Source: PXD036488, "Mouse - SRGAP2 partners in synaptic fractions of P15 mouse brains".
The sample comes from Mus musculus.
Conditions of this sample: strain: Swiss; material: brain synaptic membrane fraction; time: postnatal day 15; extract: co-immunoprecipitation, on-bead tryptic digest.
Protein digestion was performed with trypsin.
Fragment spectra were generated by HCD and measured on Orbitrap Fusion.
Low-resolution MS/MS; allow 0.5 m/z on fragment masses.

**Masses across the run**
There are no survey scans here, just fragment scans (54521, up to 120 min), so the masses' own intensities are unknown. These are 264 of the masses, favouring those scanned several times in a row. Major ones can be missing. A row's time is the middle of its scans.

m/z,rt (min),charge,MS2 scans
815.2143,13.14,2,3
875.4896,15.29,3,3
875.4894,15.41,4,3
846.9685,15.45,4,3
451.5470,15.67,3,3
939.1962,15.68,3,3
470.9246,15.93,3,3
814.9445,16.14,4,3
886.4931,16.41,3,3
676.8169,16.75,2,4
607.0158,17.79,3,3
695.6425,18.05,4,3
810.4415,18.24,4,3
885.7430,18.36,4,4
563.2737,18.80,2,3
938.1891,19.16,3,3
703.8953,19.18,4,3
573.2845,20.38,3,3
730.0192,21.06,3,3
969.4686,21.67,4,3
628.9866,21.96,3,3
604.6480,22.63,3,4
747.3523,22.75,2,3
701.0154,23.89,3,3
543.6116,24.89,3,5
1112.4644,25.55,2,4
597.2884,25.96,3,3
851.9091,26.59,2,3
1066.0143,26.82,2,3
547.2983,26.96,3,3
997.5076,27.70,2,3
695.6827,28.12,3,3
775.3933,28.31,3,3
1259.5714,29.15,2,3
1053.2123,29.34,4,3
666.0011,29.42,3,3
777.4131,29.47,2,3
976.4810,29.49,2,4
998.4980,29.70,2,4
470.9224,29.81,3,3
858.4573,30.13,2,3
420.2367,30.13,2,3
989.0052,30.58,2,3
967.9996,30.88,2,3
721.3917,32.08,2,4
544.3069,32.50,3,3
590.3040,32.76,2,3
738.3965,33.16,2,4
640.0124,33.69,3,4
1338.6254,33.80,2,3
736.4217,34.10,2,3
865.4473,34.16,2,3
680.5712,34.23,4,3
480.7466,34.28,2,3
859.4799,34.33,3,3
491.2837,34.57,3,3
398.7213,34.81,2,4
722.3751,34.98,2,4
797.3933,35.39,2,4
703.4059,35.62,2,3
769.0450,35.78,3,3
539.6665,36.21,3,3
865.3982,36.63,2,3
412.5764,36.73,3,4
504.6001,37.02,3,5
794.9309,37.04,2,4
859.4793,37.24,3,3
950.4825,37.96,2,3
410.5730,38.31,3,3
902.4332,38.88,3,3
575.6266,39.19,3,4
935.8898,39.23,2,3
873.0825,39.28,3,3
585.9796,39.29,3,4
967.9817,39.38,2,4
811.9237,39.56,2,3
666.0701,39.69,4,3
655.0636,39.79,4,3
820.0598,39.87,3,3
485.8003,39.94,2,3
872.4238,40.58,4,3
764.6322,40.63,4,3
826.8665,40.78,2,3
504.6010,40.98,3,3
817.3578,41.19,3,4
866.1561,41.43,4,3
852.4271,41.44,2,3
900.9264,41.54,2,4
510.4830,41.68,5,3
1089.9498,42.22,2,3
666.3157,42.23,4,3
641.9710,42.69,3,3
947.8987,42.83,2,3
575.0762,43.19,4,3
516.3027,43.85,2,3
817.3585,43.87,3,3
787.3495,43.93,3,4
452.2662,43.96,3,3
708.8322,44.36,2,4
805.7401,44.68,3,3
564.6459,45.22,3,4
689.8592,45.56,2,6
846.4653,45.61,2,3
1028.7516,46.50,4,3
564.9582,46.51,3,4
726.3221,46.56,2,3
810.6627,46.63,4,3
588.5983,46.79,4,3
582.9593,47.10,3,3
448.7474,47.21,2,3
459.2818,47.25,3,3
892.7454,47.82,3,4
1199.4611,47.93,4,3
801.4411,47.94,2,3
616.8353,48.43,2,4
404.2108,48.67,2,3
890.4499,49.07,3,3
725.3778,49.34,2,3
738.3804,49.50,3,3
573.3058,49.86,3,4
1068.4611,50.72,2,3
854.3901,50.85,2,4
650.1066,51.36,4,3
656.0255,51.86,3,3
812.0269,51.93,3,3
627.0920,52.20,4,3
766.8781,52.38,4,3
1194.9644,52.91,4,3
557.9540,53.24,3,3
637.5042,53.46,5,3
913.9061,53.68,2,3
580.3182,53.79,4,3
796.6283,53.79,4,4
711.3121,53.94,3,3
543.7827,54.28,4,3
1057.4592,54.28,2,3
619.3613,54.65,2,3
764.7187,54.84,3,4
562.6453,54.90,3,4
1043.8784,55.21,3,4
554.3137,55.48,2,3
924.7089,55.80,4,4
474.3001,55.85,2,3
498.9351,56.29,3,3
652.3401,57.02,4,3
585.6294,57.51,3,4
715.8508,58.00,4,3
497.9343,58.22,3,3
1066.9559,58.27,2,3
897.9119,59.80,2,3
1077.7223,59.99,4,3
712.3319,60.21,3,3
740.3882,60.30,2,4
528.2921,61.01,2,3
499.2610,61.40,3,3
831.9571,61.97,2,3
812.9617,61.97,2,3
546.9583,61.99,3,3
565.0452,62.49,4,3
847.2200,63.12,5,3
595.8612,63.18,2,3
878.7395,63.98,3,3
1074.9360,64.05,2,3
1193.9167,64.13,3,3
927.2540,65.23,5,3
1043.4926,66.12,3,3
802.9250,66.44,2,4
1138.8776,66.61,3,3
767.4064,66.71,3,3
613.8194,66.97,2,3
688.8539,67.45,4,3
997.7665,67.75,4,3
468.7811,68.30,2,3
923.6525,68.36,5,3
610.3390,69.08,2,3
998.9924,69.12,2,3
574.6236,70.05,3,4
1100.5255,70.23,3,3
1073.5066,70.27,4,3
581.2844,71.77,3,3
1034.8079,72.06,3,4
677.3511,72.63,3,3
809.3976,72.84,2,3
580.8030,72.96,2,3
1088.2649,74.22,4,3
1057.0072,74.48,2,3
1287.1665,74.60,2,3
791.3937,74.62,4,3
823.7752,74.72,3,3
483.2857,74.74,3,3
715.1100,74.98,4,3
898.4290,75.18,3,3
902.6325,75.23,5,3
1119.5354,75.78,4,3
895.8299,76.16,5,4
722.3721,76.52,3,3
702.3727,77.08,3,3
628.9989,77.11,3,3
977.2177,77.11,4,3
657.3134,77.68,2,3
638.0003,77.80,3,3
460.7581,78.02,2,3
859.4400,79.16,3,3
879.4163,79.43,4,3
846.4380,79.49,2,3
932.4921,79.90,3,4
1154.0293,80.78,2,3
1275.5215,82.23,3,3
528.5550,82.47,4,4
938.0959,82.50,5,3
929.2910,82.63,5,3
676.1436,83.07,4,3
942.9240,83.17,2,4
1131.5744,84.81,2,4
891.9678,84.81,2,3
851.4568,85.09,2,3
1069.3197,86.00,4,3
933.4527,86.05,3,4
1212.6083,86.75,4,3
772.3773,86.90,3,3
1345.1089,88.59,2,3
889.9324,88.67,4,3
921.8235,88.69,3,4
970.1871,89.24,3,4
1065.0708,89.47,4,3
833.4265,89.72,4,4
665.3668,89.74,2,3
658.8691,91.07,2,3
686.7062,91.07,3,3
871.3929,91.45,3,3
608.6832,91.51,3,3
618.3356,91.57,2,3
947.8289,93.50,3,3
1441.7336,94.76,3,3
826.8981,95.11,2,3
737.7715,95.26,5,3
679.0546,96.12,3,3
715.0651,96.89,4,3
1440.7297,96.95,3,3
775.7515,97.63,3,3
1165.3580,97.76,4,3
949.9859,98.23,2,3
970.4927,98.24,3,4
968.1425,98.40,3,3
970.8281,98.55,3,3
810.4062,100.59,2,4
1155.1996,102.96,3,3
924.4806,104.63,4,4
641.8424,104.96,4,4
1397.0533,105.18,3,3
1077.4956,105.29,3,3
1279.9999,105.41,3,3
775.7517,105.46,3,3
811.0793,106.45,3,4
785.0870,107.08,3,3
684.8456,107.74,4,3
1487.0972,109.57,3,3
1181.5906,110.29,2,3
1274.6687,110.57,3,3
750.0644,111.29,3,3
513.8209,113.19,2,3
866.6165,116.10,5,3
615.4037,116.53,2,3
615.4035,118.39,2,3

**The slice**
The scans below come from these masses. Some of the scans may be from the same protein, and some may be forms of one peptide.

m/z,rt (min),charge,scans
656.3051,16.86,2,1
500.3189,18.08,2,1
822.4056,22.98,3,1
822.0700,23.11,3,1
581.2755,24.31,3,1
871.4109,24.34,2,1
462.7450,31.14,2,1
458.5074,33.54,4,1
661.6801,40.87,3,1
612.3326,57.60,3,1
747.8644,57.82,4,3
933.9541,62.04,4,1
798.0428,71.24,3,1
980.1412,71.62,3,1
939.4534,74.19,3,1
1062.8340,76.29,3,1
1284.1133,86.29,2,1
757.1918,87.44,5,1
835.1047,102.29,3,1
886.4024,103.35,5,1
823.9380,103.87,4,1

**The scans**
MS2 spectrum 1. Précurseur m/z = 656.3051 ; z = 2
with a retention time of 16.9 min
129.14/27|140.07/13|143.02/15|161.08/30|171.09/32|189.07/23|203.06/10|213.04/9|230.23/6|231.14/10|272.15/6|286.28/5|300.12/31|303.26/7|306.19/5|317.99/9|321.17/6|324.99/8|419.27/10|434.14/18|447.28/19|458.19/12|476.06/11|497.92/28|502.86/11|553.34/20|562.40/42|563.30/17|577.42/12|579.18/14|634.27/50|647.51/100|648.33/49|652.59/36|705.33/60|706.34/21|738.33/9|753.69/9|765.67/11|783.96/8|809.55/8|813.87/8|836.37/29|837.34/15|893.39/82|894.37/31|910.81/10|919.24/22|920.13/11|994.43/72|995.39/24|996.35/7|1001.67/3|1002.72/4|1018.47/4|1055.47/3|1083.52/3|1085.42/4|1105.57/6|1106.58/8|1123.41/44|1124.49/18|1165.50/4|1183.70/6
Best match: STETGMAAEMRK
Estimated confidence: secure
Annotation: 647.51 = parent-H2O++ | 893.39 = y8+ | 994.43 = y9+ | 705.33 = y6+ | 634.27 = y5+ | 1123.41 = y10+ | 562.40 = y10++ | 171.09 = b2-H2O+ | 300.12 = b3-H2O+ | 894.37 = y8+ M+1 | 161.08 = a2+ | 836.37 = y7+ | 497.92 = y9++ | 129.14 = y1-H2O+ | 995.39 = y9+ M+1 | 189.07 = b2+ | 706.34 = y6+ M+1 | 553.34 = y10-H2O++ | 447.28 = y8++ | 434.14 = y3+ | 1124.49 = y10+ M+1 | 563.30 = y4+ | 837.34 = y7+ M+1 | 579.18 = a6+ | 458.19 = b5-H2O+ | 476.06 = b5+ | 317.99 = b3+ | 1106.58 = y10-NH3+ | 303.26 = y2+ | 1105.57 = y10-H2O+ | 286.28 = y2-NH3+ | 1165.50 = b11+

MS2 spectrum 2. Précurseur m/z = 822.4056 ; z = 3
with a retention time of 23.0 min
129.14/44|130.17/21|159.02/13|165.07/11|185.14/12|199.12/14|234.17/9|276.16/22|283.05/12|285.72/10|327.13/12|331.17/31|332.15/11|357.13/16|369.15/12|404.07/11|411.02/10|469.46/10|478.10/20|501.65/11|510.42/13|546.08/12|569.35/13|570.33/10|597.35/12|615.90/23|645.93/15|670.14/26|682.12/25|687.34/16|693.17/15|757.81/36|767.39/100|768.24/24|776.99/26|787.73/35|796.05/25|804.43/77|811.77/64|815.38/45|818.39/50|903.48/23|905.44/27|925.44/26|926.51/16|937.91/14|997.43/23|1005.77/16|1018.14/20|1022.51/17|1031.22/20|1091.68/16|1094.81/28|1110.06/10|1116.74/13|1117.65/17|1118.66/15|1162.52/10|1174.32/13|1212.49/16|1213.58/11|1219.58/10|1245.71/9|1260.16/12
Best match: M(ox)QQQEQKEQAQWTPTKFPSK with an M+1 precursor
Estimated confidence: secure
Annotation: 804.43 = y7+ | 129.14 = y1-H2O+ | 331.17 = y3+ | 905.44 = y8+ | 276.16 = b2+ | 1031.22 = y17++ | 478.10 = y4+ | 687.34 = b11++ | 1091.68 = y9+ | 645.93 = y11++ | 159.02 = imm W | 404.07 = b3+ | 1219.58 = y10+ | 234.17 = y2+

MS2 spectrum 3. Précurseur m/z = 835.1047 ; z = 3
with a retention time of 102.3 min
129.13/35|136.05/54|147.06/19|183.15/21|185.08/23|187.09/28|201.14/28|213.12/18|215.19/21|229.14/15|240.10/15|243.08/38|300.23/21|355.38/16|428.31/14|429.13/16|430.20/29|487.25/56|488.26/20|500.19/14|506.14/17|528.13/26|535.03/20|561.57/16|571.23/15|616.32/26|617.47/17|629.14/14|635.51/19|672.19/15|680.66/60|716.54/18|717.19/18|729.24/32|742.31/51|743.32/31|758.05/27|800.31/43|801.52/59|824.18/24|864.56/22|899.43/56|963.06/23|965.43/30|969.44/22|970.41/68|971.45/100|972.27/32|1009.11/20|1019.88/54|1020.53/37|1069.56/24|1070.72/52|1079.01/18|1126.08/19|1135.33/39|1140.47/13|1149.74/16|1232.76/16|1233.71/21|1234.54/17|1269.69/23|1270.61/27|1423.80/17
Best match: KEEGQGLPSTLEYVAVALEGPWK with an M+2 precursor
Estimated confidence: secure
Annotation: 970.41 = y9+ | 899.43 = y8+ | 487.25 = y4+ | 136.05 = imm Y | 742.31 = b7+ | 800.31 = y7+ | 129.13 = y1-H2O+ | 729.24 = y6+ | 743.32 = b7+ M+1 | 965.43 = y18++ | 430.20 = y3+ | 616.32 = y5+ | 1069.56 = y10+ | 1269.69 = b12+ | 488.26 = y4+ M+1 | 147.06 = y1+ | 635.51 = b12++ | 717.19 = b13++ | 1232.76 = y11+ | 571.23 = b11++ | 240.10 = b2-H2O+ | 629.14 = b6+ | 1140.47 = b11+

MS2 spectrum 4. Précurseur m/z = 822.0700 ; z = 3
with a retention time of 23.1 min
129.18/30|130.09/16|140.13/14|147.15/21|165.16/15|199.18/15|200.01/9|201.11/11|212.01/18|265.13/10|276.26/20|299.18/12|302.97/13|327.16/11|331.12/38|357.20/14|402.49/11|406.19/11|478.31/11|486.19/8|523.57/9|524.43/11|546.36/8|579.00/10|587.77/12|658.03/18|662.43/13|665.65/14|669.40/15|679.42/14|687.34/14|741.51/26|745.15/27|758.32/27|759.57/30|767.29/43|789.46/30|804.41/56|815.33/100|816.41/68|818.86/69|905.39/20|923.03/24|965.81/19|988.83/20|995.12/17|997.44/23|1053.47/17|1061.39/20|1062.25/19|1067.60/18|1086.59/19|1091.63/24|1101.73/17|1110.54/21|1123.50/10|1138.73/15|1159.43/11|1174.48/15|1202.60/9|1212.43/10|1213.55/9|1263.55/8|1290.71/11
Best match: M(ox)QQQEQKEQAQWTPTKFPSK
Estimated confidence: secure
Annotation: 804.41 = y7+ | 331.12 = y3+ | 129.18 = y1-H2O+ | 789.46 = b6+ | 1091.63 = y9+ | 147.15 = y1+ | 276.26 = b2+ | 905.39 = y8+ | 1067.60 = b17++ | 1174.48 = b9+ | 687.34 = b11++ | 587.77 = b9++ | 478.31 = y4+ | 1290.71 = y11+ | 1159.43 = y19++ or b19++ | 546.36 = y9++

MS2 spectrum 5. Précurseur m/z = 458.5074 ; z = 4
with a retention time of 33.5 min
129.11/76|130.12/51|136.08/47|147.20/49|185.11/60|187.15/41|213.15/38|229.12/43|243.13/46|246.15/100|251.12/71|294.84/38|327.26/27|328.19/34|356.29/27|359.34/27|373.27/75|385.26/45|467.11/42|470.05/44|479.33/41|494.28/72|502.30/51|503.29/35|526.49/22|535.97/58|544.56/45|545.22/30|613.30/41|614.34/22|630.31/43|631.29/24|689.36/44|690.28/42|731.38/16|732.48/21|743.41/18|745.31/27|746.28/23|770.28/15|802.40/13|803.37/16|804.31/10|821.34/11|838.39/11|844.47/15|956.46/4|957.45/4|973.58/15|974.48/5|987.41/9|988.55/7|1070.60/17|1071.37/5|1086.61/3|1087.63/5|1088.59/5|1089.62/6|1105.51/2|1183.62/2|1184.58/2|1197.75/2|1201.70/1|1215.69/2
Best match: LHIDHEIETLQNKIK
Estimated confidence: secure
Annotation: 129.11 = y1-H2O+ | 373.27 = b6++ | 494.28 = b8++ | 251.12 = b2+ | 502.30 = y4+ | 147.20 = y1+ | 630.31 = y5+ | 479.33 = b4+ | 545.22 = b9++ | 745.31 = b6+ | 743.41 = y6+ | 1070.60 = b9-H2O+ | 973.58 = y8+ | 844.47 = y7+ | 987.41 = b8+ | 974.48 = y8+ M+1 | 956.46 = y8-NH3+ | 1086.61 = y9+ | 1197.75 = y10-H2O+ | 1183.62 = b10-H2O+ | 1184.58 = b10-H2O+ M+1 | 1215.69 = y10+ | 1201.70 = b10+

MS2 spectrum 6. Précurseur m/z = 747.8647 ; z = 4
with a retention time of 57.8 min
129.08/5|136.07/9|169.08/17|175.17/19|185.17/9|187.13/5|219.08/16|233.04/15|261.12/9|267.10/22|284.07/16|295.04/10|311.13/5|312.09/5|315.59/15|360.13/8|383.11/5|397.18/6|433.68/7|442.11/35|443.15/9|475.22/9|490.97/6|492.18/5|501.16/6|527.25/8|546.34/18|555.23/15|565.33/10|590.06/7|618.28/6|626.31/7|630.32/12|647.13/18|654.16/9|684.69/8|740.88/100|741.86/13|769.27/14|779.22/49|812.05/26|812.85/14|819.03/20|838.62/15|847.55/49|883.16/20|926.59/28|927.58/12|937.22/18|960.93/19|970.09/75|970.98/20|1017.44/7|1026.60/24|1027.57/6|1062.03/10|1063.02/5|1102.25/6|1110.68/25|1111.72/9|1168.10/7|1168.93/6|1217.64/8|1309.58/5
Best match: YMM(ox)IVDPAISSAGPAGSYRPYDEGLRR
Estimated confidence: uncertain
Could also be: YM(ox)MIVDPAISSAGPAGSYRPYDEGLRR, uncertain
Annotation under the best match: 740.88 = y21+++ | 970.09 = y18++ | 779.22 = y22+++ | 847.55 = y15++ | 442.11 = b3+ | 926.59 = y17++ | 1110.68 = y21++ | 1026.60 = y19++ | 267.10 = a2+ | 883.16 = y16++ | 819.03 = y14++ | 960.93 = y18-H2O++ | 175.17 = y1+ | 546.34 = y14+++ | 937.22 = b8+ | 647.13 = y18+++ | 555.23 = b4+ | 838.62 = y15-H2O++ | 315.59 = y5++ | 769.27 = b6+ | 630.32 = y5+ | 1062.03 = y20++ | 565.33 = y15+++ | 295.04 = b2+ | 136.07 = imm Y | 654.16 = b5+ | 443.15 = b3+ M+1 | 1217.64 = y23++ | 527.25 = a4+ | 684.69 = y19+++ | 1017.44 = y19-H2O++ | 626.31 = a5+ | 1168.10 = y22++ | 501.16 = y4+ | 618.28 = y17+++

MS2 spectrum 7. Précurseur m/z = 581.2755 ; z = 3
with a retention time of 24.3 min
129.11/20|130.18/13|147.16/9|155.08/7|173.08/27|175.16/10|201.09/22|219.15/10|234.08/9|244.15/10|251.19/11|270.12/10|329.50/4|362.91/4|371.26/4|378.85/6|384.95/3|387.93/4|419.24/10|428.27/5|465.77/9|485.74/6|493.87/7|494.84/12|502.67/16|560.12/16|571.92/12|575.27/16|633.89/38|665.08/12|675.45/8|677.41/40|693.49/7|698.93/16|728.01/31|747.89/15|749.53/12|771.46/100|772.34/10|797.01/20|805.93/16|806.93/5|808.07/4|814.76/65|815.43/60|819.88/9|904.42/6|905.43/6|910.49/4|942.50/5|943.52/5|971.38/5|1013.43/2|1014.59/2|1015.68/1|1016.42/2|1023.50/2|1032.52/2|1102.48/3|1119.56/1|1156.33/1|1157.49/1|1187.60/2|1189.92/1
Best match: LSSTSFMSEQSERPR
Estimated confidence: secure
Annotation: 771.46 = y13++ | 814.76 = y14++ | 677.41 = y11++ | 633.89 = y10++ | 728.01 = y12++ | 173.08 = a2+ | 201.09 = b2+ | 560.12 = y9++ | 805.93 = y14-H2O++ | 575.27 = parent-H2O+++ | 494.84 = y8++ | 270.12 = b3-H2O+ | 175.16 = y1+ | 428.27 = y3+ | 971.38 = y8-NH3+ | 371.26 = b4-H2O+ | 1102.48 = y9-NH3+ | 1119.56 = y9+

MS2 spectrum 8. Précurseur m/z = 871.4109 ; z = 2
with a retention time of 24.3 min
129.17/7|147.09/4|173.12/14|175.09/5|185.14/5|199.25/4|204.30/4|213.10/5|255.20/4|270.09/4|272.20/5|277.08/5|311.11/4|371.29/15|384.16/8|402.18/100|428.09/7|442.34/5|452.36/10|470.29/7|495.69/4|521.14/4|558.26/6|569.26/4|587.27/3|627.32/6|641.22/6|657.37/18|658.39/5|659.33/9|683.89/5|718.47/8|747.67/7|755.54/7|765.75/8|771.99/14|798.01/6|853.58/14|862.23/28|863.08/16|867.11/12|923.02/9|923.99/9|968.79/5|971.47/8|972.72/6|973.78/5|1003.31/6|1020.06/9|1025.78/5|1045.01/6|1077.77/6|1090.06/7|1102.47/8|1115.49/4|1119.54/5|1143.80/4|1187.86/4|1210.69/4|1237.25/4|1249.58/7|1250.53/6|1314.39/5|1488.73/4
The same neutral mass as scan 7, in a different charge state and at about the same time. Shared peaks include scan 7's y1+, y3+ and y9+.
Best match: LSSTSFMSEQSERPR
Estimated confidence: probable
Annotation: 862.23 = parent-H2O++ | 371.29 = b4-H2O+ | 173.12 = a2+ | 1102.47 = y9-NH3+ | 971.47 = y8-NH3+ | 428.09 = y3+ | 1249.58 = y10-NH3+ | 1250.53 = y10-NH3+ M+1 | 627.32 = y5-NH3+ | 175.09 = y1+ | 272.20 = y2+ | 1314.39 = b12+ | 1119.54 = y9+ | 255.20 = y2-NH3+ | 270.09 = b3-H2O+

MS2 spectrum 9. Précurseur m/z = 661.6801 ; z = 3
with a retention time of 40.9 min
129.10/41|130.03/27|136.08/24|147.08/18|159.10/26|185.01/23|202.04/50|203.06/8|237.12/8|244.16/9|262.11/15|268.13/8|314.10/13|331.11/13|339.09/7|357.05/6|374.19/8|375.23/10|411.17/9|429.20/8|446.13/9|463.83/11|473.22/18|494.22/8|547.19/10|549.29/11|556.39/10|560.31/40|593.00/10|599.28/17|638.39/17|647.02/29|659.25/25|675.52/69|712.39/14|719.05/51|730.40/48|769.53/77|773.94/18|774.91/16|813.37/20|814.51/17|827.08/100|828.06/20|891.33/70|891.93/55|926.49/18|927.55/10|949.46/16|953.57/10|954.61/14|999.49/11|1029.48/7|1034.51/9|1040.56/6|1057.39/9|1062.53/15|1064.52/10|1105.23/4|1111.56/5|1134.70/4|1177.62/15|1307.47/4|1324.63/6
Best match: SNEDTSGPRLPVAVSVQAR
Estimated confidence: secure
Annotation: 827.08 = y16++ | 769.53 = y15++ | 891.33 = y17++ | 675.52 = y13++ | 719.05 = y14++ | 202.04 = b2+ | 730.40 = y7+ | 560.31 = y5+ | 647.02 = y12++ | 659.25 = y6+ | 185.01 = b2-NH3+ | 926.49 = y9+ | 473.22 = y4+ | 712.39 = b14++ or y7-H2O+ | 314.10 = b3-NH3+ | 331.11 = b3+ | 463.83 = y9++ or b9-H2O++ | 547.19 = b5+ | 927.55 = y9+ M+1 | 446.13 = b4+ | 1057.39 = b10+ | 237.12 = y4++ | 374.19 = y3+ | 1029.48 = a10+ | 1040.56 = b10-NH3+ | 1324.63 = b13+

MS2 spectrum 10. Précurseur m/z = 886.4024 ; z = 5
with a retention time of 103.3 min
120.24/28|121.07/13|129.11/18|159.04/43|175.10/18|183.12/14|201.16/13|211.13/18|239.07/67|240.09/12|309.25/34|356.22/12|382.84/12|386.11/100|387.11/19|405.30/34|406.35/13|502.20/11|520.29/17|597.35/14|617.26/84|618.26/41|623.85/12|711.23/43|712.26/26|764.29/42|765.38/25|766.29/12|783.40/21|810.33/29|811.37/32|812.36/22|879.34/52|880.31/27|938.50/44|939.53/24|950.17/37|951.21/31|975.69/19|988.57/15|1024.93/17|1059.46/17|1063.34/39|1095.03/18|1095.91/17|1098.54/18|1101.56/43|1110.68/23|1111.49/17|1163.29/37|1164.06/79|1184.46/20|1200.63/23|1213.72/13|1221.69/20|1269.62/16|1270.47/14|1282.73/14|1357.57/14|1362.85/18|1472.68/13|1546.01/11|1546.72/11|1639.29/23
Best match: THFPLDVQWNDLDYMDARRDFTFNQDSFADFPDMVR with an M+3 precursor
Estimated confidence: favoured
Could also be: THFPLDVQWNDLDYMDARRDFTFN(deam)QDSFADFPDMVR with an M+2 precursor, outside chance
Annotation under the best match: 386.11 = b3+ | 617.26 = y5+ | 239.07 = b2+ | 879.34 = y7+ | 938.50 = b8+ or b15++ | 711.23 = b6+ | 159.04 = imm W | 764.29 = y6+ | 618.26 = y5+ M+1 | 1063.34 = y26+++ | 1163.29 = y28+++ | 309.25 = y5++ | 405.30 = y3+ | 810.33 = b7+ | 120.24 = b2++ | 880.31 = y7+ M+1 | 712.26 = b6+ M+1 | 765.38 = y6+ M+1 | 1184.46 = y10+ | 175.10 = y1+ | 211.13 = a2+ | 1024.93 = y25+++ | 520.29 = y4+ | 406.35 = y3+ M+1 | 382.84 = y6++ | 356.22 = b6++ | 502.20 = y4-H2O+

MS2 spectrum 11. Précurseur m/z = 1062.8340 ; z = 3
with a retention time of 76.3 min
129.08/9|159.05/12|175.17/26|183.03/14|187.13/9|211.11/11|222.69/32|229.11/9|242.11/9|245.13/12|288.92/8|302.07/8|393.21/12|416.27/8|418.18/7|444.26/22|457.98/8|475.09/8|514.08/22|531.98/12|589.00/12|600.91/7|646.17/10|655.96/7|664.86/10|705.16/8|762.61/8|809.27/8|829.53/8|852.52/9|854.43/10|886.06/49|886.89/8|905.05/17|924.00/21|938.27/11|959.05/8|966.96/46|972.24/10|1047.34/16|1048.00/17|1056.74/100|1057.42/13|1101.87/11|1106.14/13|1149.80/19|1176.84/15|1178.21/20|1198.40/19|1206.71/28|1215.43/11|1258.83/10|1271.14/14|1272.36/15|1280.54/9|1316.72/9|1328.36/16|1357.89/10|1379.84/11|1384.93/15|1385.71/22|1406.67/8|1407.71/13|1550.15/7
Best match: (ac)-MDEGGGGEGGSVPEDLSLEEREELLDIRR
Estimated confidence: secure
Annotation: 1056.74 = y17++ | 886.06 = y14++ | 966.96 = y27+++ | 222.69 = y3++ | 1206.71 = y21++ | 175.17 = y1+ | 444.26 = y3+ | 514.08 = b5-H2O+ | 924.00 = y26+++ | 1178.21 = y20++ | 1149.80 = y19++ | 905.05 = y25+++ | 1328.36 = y24++ | 1271.14 = y22++ | 1106.14 = y18++ | 531.98 = b5+ | 393.21 = y6++ | 589.00 = b6+ | 646.17 = b7+ | 664.86 = y10++ | 809.27 = b17++ | 829.53 = y13++ | 288.92 = b2+ | 475.09 = b4+ | 457.98 = y7++ | 655.96 = y10-H2O++ | 418.18 = b3+

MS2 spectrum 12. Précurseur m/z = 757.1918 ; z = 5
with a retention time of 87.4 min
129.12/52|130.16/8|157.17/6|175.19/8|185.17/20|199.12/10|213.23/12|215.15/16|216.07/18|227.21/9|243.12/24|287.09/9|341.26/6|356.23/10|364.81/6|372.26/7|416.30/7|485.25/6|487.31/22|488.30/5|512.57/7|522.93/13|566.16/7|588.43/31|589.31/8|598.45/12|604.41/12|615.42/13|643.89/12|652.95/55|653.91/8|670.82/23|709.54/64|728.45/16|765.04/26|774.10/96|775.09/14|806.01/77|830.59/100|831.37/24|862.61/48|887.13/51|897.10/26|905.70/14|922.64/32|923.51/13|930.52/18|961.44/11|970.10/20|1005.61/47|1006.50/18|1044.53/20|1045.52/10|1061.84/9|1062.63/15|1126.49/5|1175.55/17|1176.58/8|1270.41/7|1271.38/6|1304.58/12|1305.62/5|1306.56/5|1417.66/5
Best match: IVKPN(-nh3)GEKPDEFESGISQALLELEMNSDLKAQLR
Estimated confidence: uncertain
Annotation: 830.59 = y14++ | 774.10 = y13++ | 806.01 = b15++ | 709.54 = y12++ | 652.95 = y11++ | 887.13 = y15++ | 862.61 = b16++ | 1005.61 = b19++ | 922.64 = y16++ | 588.43 = y10++ | 897.10 = b17-H2O++ | 670.82 = b19+++ | 487.31 = y4+ | 1044.53 = y9+ | 970.10 = b18++ | 185.17 = a2+ | 930.52 = y8+ | 1175.55 = y10+ | 728.45 = y6+ | 615.42 = y5+ | 522.93 = y9++ | 1304.58 = y11+ | 213.23 = b2+ | 604.41 = b17+++ | 961.44 = b18-NH3++ or b18-H2O++ | 1045.52 = y9+ M+1 | 1061.84 = b20++ | 1176.58 = y10+ M+1 | 175.19 = y1+ | 416.30 = y3+ | 157.17 = y1-H2O+ | 341.26 = b3+ | 364.81 = y6++ | 1305.62 = y11+ M+1 | 488.30 = y4+ M+1

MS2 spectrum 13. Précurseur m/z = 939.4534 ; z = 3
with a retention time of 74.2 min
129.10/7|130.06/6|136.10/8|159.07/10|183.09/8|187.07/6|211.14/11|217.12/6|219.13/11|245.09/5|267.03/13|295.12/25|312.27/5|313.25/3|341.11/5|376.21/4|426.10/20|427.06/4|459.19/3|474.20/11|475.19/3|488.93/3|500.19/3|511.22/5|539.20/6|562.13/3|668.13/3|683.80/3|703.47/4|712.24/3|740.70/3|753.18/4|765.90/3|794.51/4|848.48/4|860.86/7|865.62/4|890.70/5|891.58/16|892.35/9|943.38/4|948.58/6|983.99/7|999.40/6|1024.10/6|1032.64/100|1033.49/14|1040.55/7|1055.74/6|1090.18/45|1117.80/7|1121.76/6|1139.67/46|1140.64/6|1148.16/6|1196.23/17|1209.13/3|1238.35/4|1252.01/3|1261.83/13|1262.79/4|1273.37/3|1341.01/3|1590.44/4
Best match: YMMIVDPAISSAGPAGSYRPYDEGLR
Estimated confidence: probable
Annotation: 1032.64 = y20++ | 1139.67 = y22++ | 1090.18 = y21++ | 295.12 = b2+ | 426.10 = b3+ | 1196.23 = y23++ | 891.58 = y17++ | 1261.83 = y24++ | 267.03 = a2+ | 474.20 = y4+ | 983.99 = y19++ | 539.20 = b4+ | 948.58 = y18++ | 511.22 = a4+ | 427.06 = b3+ M+1 | 848.48 = y16++ | 475.19 = y4+ M+1

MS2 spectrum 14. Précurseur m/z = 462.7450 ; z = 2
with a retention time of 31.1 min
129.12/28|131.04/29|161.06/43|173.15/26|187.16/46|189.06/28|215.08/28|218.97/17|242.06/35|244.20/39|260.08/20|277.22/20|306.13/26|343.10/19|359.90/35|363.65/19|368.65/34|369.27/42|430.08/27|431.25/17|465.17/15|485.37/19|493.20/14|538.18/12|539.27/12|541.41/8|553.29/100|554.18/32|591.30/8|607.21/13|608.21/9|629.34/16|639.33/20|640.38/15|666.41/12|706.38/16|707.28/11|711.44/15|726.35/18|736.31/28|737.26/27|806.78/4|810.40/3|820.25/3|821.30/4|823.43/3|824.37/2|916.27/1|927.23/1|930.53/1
Best match: TSPTFFPK
Estimated confidence: probable
Annotation: 161.06 = a2+ | 244.20 = y2+ | 359.90 = y6-H2O++ | 368.65 = y6++ | 189.06 = b2+ | 129.12 = y1-H2O+ | 736.31 = y6+ | 639.33 = y5+ | 538.18 = y4+ | 823.43 = y7+

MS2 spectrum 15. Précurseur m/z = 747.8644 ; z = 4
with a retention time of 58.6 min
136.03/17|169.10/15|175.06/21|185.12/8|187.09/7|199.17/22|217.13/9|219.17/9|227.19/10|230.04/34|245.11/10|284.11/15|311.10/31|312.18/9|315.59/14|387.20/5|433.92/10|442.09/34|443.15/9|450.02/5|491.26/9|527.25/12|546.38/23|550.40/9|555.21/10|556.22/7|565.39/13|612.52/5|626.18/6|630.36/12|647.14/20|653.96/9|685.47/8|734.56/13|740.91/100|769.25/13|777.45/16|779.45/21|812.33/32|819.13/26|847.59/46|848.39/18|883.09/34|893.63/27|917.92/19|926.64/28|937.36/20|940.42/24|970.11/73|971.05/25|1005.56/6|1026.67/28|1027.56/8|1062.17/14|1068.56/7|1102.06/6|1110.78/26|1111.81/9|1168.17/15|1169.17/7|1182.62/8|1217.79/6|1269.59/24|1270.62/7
Best match: YM(ox)MIVDPAISSAGPAGSYRPYDEGLRR
Estimated confidence: probable
Could also be: YMM(ox)IVDPAISSAGPAGSYRPYDEGLRR, outside chance
Annotation under the best match: 740.91 = y21+++ | 970.11 = y18++ | 847.59 = y15++ | 442.09 = b3+ | 883.09 = y16++ | 812.33 = y23+++ | 311.10 = b2+ | 1026.67 = y19++ | 926.64 = y17++ | 893.63 = y25+++ | 819.13 = y14++ | 1110.78 = y21++ | 546.38 = y14+++ | 175.06 = y1+ | 647.14 = y18+++ | 937.36 = b8+ | 136.03 = imm Y | 1168.17 = y22++ | 1062.17 = y20++ | 769.25 = b6+ | 565.39 = y15+++ | 630.36 = y5+ | 555.21 = b4+ | 443.15 = b3+ M+1 | 626.18 = a5+ | 1217.79 = y23++ | 1005.56 = y8+

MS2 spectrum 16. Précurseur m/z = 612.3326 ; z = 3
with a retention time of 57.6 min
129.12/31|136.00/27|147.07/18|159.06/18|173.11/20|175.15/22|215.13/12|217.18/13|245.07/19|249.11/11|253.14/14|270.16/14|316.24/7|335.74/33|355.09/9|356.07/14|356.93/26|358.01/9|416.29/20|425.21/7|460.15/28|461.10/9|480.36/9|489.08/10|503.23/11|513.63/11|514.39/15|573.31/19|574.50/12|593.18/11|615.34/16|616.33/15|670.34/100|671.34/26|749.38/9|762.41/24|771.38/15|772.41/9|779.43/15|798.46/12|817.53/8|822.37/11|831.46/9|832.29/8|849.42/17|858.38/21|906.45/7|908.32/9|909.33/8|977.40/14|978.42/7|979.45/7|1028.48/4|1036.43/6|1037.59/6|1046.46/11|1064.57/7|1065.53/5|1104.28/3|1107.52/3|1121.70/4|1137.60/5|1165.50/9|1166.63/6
Best match: LRPFTFSQSTPIGLDR
Estimated confidence: secure
Annotation: 670.34 = y6+ | 335.74 = y6++ | 460.15 = y4+ | 671.34 = y6+ M+1 | 762.41 = b6+ | 175.15 = y1+ | 858.38 = y8+ | 573.31 = y5+ | 849.42 = b7+ | 615.34 = b5+ | 514.39 = b4+ | 771.38 = y7+ | 977.40 = b8+ | 253.14 = b2-NH3+ | 270.16 = b2+ | 1046.46 = b9-H2O+ | 489.08 = b8++ | 461.10 = y4+ M+1 | 772.41 = y7+ M+1 | 480.36 = b8-H2O++ | 1165.50 = b10+ | 425.21 = b7++ | 978.42 = b8+ M+1 | 1064.57 = b9+ | 1166.63 = b10+ M+1 | 1137.60 = a10+ | 1065.53 = b9+ M+1

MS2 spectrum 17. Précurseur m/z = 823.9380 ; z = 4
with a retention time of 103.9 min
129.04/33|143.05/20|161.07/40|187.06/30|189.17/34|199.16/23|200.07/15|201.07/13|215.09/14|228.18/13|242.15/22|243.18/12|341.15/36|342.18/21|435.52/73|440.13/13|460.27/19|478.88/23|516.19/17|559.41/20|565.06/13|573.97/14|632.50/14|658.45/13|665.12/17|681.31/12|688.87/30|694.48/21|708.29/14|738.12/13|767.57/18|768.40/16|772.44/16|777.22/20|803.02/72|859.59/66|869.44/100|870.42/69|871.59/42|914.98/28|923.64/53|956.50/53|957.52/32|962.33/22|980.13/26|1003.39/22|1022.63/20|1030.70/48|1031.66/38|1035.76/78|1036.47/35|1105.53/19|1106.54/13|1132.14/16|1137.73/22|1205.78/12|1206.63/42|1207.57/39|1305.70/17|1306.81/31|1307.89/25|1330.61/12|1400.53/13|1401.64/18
Best match: TSPTFFPKDVLTLQLEVLMETDSRLHFK
Estimated confidence: probable
Annotation: 1035.76 = y26+++ | 803.02 = y13++ | 859.59 = y14++ | 923.64 = y15++ | 1030.70 = y17++ | 161.07 = a2+ | 189.17 = b2+ | 129.04 = y1-H2O+ | 1306.81 = y22++ | 688.87 = y11++ | 980.13 = y16++ | 516.19 = b5-H2O+ | 632.50 = y10++ | 681.31 = b6+

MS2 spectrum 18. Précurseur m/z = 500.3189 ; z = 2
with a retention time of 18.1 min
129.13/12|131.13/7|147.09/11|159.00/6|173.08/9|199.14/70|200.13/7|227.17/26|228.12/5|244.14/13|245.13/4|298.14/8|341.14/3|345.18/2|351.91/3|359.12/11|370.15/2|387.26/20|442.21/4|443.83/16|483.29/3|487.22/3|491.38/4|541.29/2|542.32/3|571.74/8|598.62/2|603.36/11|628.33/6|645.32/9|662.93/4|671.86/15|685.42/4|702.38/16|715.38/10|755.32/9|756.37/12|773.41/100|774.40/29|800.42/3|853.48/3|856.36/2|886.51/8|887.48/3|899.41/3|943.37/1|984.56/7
Best match: ILAVQRTAK
Estimated confidence: secure
Annotation: 773.41 = y7+ | 199.14 = a2+ | 774.40 = y7+ M+1 | 227.17 = b2+ | 387.26 = y7++ | 443.83 = y8++ | 702.38 = y6+ | 756.37 = y7-NH3+ | 129.13 = y1-H2O+ | 147.09 = y1+ | 603.36 = y5+ | 755.32 = y7-H2O+ | 298.14 = b3+ | 886.51 = y8+ | 685.42 = y6-NH3+ | 491.38 = parent-H2O++ | 341.14 = b6++ | 887.48 = y8+ M+1 | 853.48 = b8+ | 351.91 = y6++

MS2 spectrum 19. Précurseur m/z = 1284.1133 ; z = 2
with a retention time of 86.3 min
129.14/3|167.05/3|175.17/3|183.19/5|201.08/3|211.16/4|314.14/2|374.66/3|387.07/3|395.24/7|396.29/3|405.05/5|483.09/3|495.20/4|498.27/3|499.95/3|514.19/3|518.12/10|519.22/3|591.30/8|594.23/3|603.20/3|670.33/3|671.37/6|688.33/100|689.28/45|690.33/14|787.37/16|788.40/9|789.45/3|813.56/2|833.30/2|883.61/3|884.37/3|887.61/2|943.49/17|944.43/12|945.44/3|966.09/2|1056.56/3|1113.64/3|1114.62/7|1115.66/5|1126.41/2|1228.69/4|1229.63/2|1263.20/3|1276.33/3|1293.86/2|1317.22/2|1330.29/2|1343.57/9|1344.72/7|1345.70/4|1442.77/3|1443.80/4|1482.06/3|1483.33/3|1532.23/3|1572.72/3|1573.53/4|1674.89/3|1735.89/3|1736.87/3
Best match: ISDSDISDYEVDDGIGVVPPVGYR
Estimated confidence: secure
Annotation: 688.33 = y6+ | 689.28 = y6+ M+1 | 943.49 = y9+ | 787.37 = y7+ | 944.43 = y9+ M+1 | 518.12 = b5+ | 788.40 = y7+ M+1 | 1343.57 = y13+ | 591.30 = y5+ | 395.24 = y3+ | 1344.72 = y13+ M+1 | 671.37 = y6-NH3+ | 183.19 = b2-H2O+ | 1228.69 = y12+ | 519.22 = b5+ M+1 | 1113.64 = y11+ | 1442.77 = y14+ | 670.33 = y6-H2O+ | 201.08 = b2+ | 603.20 = a6+ | 175.17 = y1+ | 1056.56 = y10+ | 1229.63 = y12+ M+1 | 1126.41 = y21++ | 833.30 = b8+

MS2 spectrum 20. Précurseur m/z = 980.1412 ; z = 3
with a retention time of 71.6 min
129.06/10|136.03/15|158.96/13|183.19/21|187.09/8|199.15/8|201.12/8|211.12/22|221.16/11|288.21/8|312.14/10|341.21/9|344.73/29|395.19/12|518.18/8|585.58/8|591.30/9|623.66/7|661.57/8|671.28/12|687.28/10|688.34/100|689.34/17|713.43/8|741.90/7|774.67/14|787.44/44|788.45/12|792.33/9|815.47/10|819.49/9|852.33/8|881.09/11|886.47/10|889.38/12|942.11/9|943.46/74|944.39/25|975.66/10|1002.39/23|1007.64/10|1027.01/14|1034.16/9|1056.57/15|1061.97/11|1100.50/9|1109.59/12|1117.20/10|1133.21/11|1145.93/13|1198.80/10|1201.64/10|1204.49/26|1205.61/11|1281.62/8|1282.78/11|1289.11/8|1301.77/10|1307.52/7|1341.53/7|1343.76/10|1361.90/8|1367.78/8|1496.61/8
Compared with scan 19, the neutral mass is about 371.19 Da heavier. Shared peaks include that scan's y3+, y5+, y6+, y7+, y9+, y10+ and y13+. Shifted by that mass: scan 19's b5+ to 889.38 (b8+ here), b8+ to 1204.49 (b11+ here).
Best match: SQRISDSDISDYEVDDGIGVVPPVGYR
Estimated confidence: secure
Annotation: 688.34 = y6+ | 943.46 = y9+ | 787.44 = y7+ | 1204.49 = b11+ | 944.39 = y9+ M+1 | 1002.39 = b9+ | 689.34 = y6+ M+1 | 1056.57 = y10+ | 136.03 = imm Y | 1027.01 = b19++ | 395.19 = y3+ | 788.45 = y7+ M+1 | 671.28 = y6-NH3+ | 889.38 = b8+ | 1205.61 = b11+ M+1 | 886.47 = y8+ | 1343.76 = y13+ | 687.28 = b6+ | 1117.20 = b21-H2O++ | 591.30 = y5+ | 942.11 = b17++ | 187.09 = b3++ | 1496.61 = b13+

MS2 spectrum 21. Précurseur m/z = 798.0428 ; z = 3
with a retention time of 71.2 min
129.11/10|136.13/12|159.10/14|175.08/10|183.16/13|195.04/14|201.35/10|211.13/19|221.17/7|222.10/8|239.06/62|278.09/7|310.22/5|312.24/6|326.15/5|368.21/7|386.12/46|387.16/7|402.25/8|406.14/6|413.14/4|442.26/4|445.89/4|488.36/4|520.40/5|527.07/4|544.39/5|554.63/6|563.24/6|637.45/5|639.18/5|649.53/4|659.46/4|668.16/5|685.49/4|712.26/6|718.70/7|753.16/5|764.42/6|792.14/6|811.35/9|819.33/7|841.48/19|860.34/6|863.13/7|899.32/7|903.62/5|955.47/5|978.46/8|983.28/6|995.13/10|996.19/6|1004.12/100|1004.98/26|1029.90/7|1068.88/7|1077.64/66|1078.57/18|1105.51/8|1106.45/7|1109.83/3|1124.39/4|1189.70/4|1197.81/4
Best match: THFPLDVQWNDLDYMDARR
Estimated confidence: secure
Annotation: 1004.12 = y16++ | 1077.64 = y17++ | 239.06 = b2+ | 386.12 = b3+ | 211.13 = a2+ | 841.48 = y13++ | 159.10 = imm W | 136.13 = imm Y | 175.08 = y1+ | 995.13 = y16-H2O++ | 811.35 = y6+ | 222.10 = b2-NH3+ | 402.25 = y3+ | 221.17 = b2-H2O+ | 368.21 = b3-H2O+ | 387.16 = b3+ M+1 | 955.47 = y15++

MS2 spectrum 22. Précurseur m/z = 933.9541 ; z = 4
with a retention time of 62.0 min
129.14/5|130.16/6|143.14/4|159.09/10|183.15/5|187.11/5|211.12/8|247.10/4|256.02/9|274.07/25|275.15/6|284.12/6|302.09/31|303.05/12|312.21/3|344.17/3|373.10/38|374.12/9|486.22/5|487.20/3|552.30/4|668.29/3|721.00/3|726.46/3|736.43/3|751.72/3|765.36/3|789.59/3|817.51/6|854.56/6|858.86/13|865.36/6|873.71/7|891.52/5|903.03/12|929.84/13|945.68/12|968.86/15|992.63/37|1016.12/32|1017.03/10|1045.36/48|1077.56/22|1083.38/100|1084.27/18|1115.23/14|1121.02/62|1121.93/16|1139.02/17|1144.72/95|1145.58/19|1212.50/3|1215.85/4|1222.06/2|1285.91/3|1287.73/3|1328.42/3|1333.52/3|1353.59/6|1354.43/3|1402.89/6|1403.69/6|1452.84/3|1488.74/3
Best match: DWALNSAAVVMEERKPLSTPGFHN(deam)SEEAISSSGSK
Estimated confidence: uncertain
Could also be: DWALNSAAVVMEERKPLSTPGFHNSEEAISSSGSK with an M+1 precursor, outside chance; DWALN(deam)SAAVVMEERKPLSTPGFHNSEEAISSSGSK, outside chance
Annotation under the best match: 1083.38 = y31+++ | 1144.72 = y33+++ | 1121.02 = y32+++ | 1045.36 = y30+++ | 373.10 = b3+ | 992.63 = y28+++ | 1016.12 = y29+++ | 302.09 = b2+ | 274.07 = a2+ or y3-NH3+ | 1077.56 = y31-H2O+++ or y31-NH3+++ | 968.86 = y19++ or y27+++ | 1115.23 = y32-H2O+++ or y32-NH3+++ | 903.03 = y25+++ or y18-H2O++ | 159.09 = imm W | 374.12 = b3+ M+1 | 130.16 = y1-NH3+ | 284.12 = b2-H2O+ | 1353.59 = y25++ | 865.36 = y9+ | 486.22 = b4+ | 129.14 = y1-H2O+ | 552.30 = y6+ | 1333.52 = y13+ | 1287.73 = b12+ | 1452.84 = y27++ | 736.43 = y8+

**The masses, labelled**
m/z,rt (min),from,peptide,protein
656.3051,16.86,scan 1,STETGMAAEMRK,Rims1
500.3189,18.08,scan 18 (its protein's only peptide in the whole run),ILAVQRTAK,Rmc1 (rests on one peptide)
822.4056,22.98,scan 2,M(ox)QQQEQKEQAQWTPTKFPSK with an M+1 precursor,Cep170
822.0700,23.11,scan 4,M(ox)QQQEQKEQAQWTPTKFPSK,Cep170
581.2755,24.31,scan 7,LSSTSFMSEQSERPR,Rims1
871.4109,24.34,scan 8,LSSTSFMSEQSERPR,Rims1
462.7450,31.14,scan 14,TSPTFFPK,Gaa
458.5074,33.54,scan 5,LHIDHEIETLQNKIK,Sulf2
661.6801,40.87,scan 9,SNEDTSGPRLPVAVSVQAR,Nacad
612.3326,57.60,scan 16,LRPFTFSQSTPIGLDR,Spata13
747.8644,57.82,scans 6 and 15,YM(ox)MIVDPAISSAGPAGSYRPYDEGLRR (site uncertain),Gaa
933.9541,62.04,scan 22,DWALNSAAVVMEERKPLSTPGFHN(deam)SEEAISSSGSK (uncertain),Cep170
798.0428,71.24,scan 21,THFPLDVQWNDLDYMDARR,Gaa
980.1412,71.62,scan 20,SQRISDSDISDYEVDDGIGVVPPVGYR,Rims1
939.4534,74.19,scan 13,YMMIVDPAISSAGPAGSYRPYDEGLR,Gaa
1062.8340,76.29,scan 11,(ac)-MDEGGGGEGGSVPEDLSLEEREELLDIRR,Cyth3
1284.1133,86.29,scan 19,ISDSDISDYEVDDGIGVVPPVGYR,Rims1
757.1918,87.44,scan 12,IVKPN(-nh3)GEKPDEFESGISQALLELEMNSDLKAQLR (uncertain),"Rps7, if the peptide is right"
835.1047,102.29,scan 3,KEEGQGLPSTLEYVAVALEGPWK with an M+2 precursor,Nacad
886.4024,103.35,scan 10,THFPLDVQWNDLDYMDARRDFTFNQDSFADFPDMVR with an M+3 precursor (uncertain),Gaa
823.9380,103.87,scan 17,TSPTFFPKDVLTLQLEVLMETDSRLHFK,Gaa

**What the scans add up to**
- Scans 1, 7, 8, 19 and 20: 4 peptides of Regulating synaptic membrane exocytosis protein 1 (Rims1, Q99NE5). These scans cover residues 736-762, 1130-1144 and 1240-1251 of its 1463 residues.
- Scans 2, 4 and 22: 2 peptides of Centrosomal protein of 170 kDa (Cep170, Q6A065). These scans cover residues 544-578 and 740-759 of its 1588 residues.
- Scans 3 and 9: 2 peptides of NAC-alpha domain-containing protein 1 (Nacad, Q5SWP3). These scans cover residues 625-647 and 1052-1070 of its 1504 residues.
- Scans 6, 10, 13, 14, 15, 17 and 21: 6 peptides of Lysosomal alpha-glucosidase (Gaa, P70699). These scans cover residues 155-182, 394-429 and 438-464 of its 953 residues.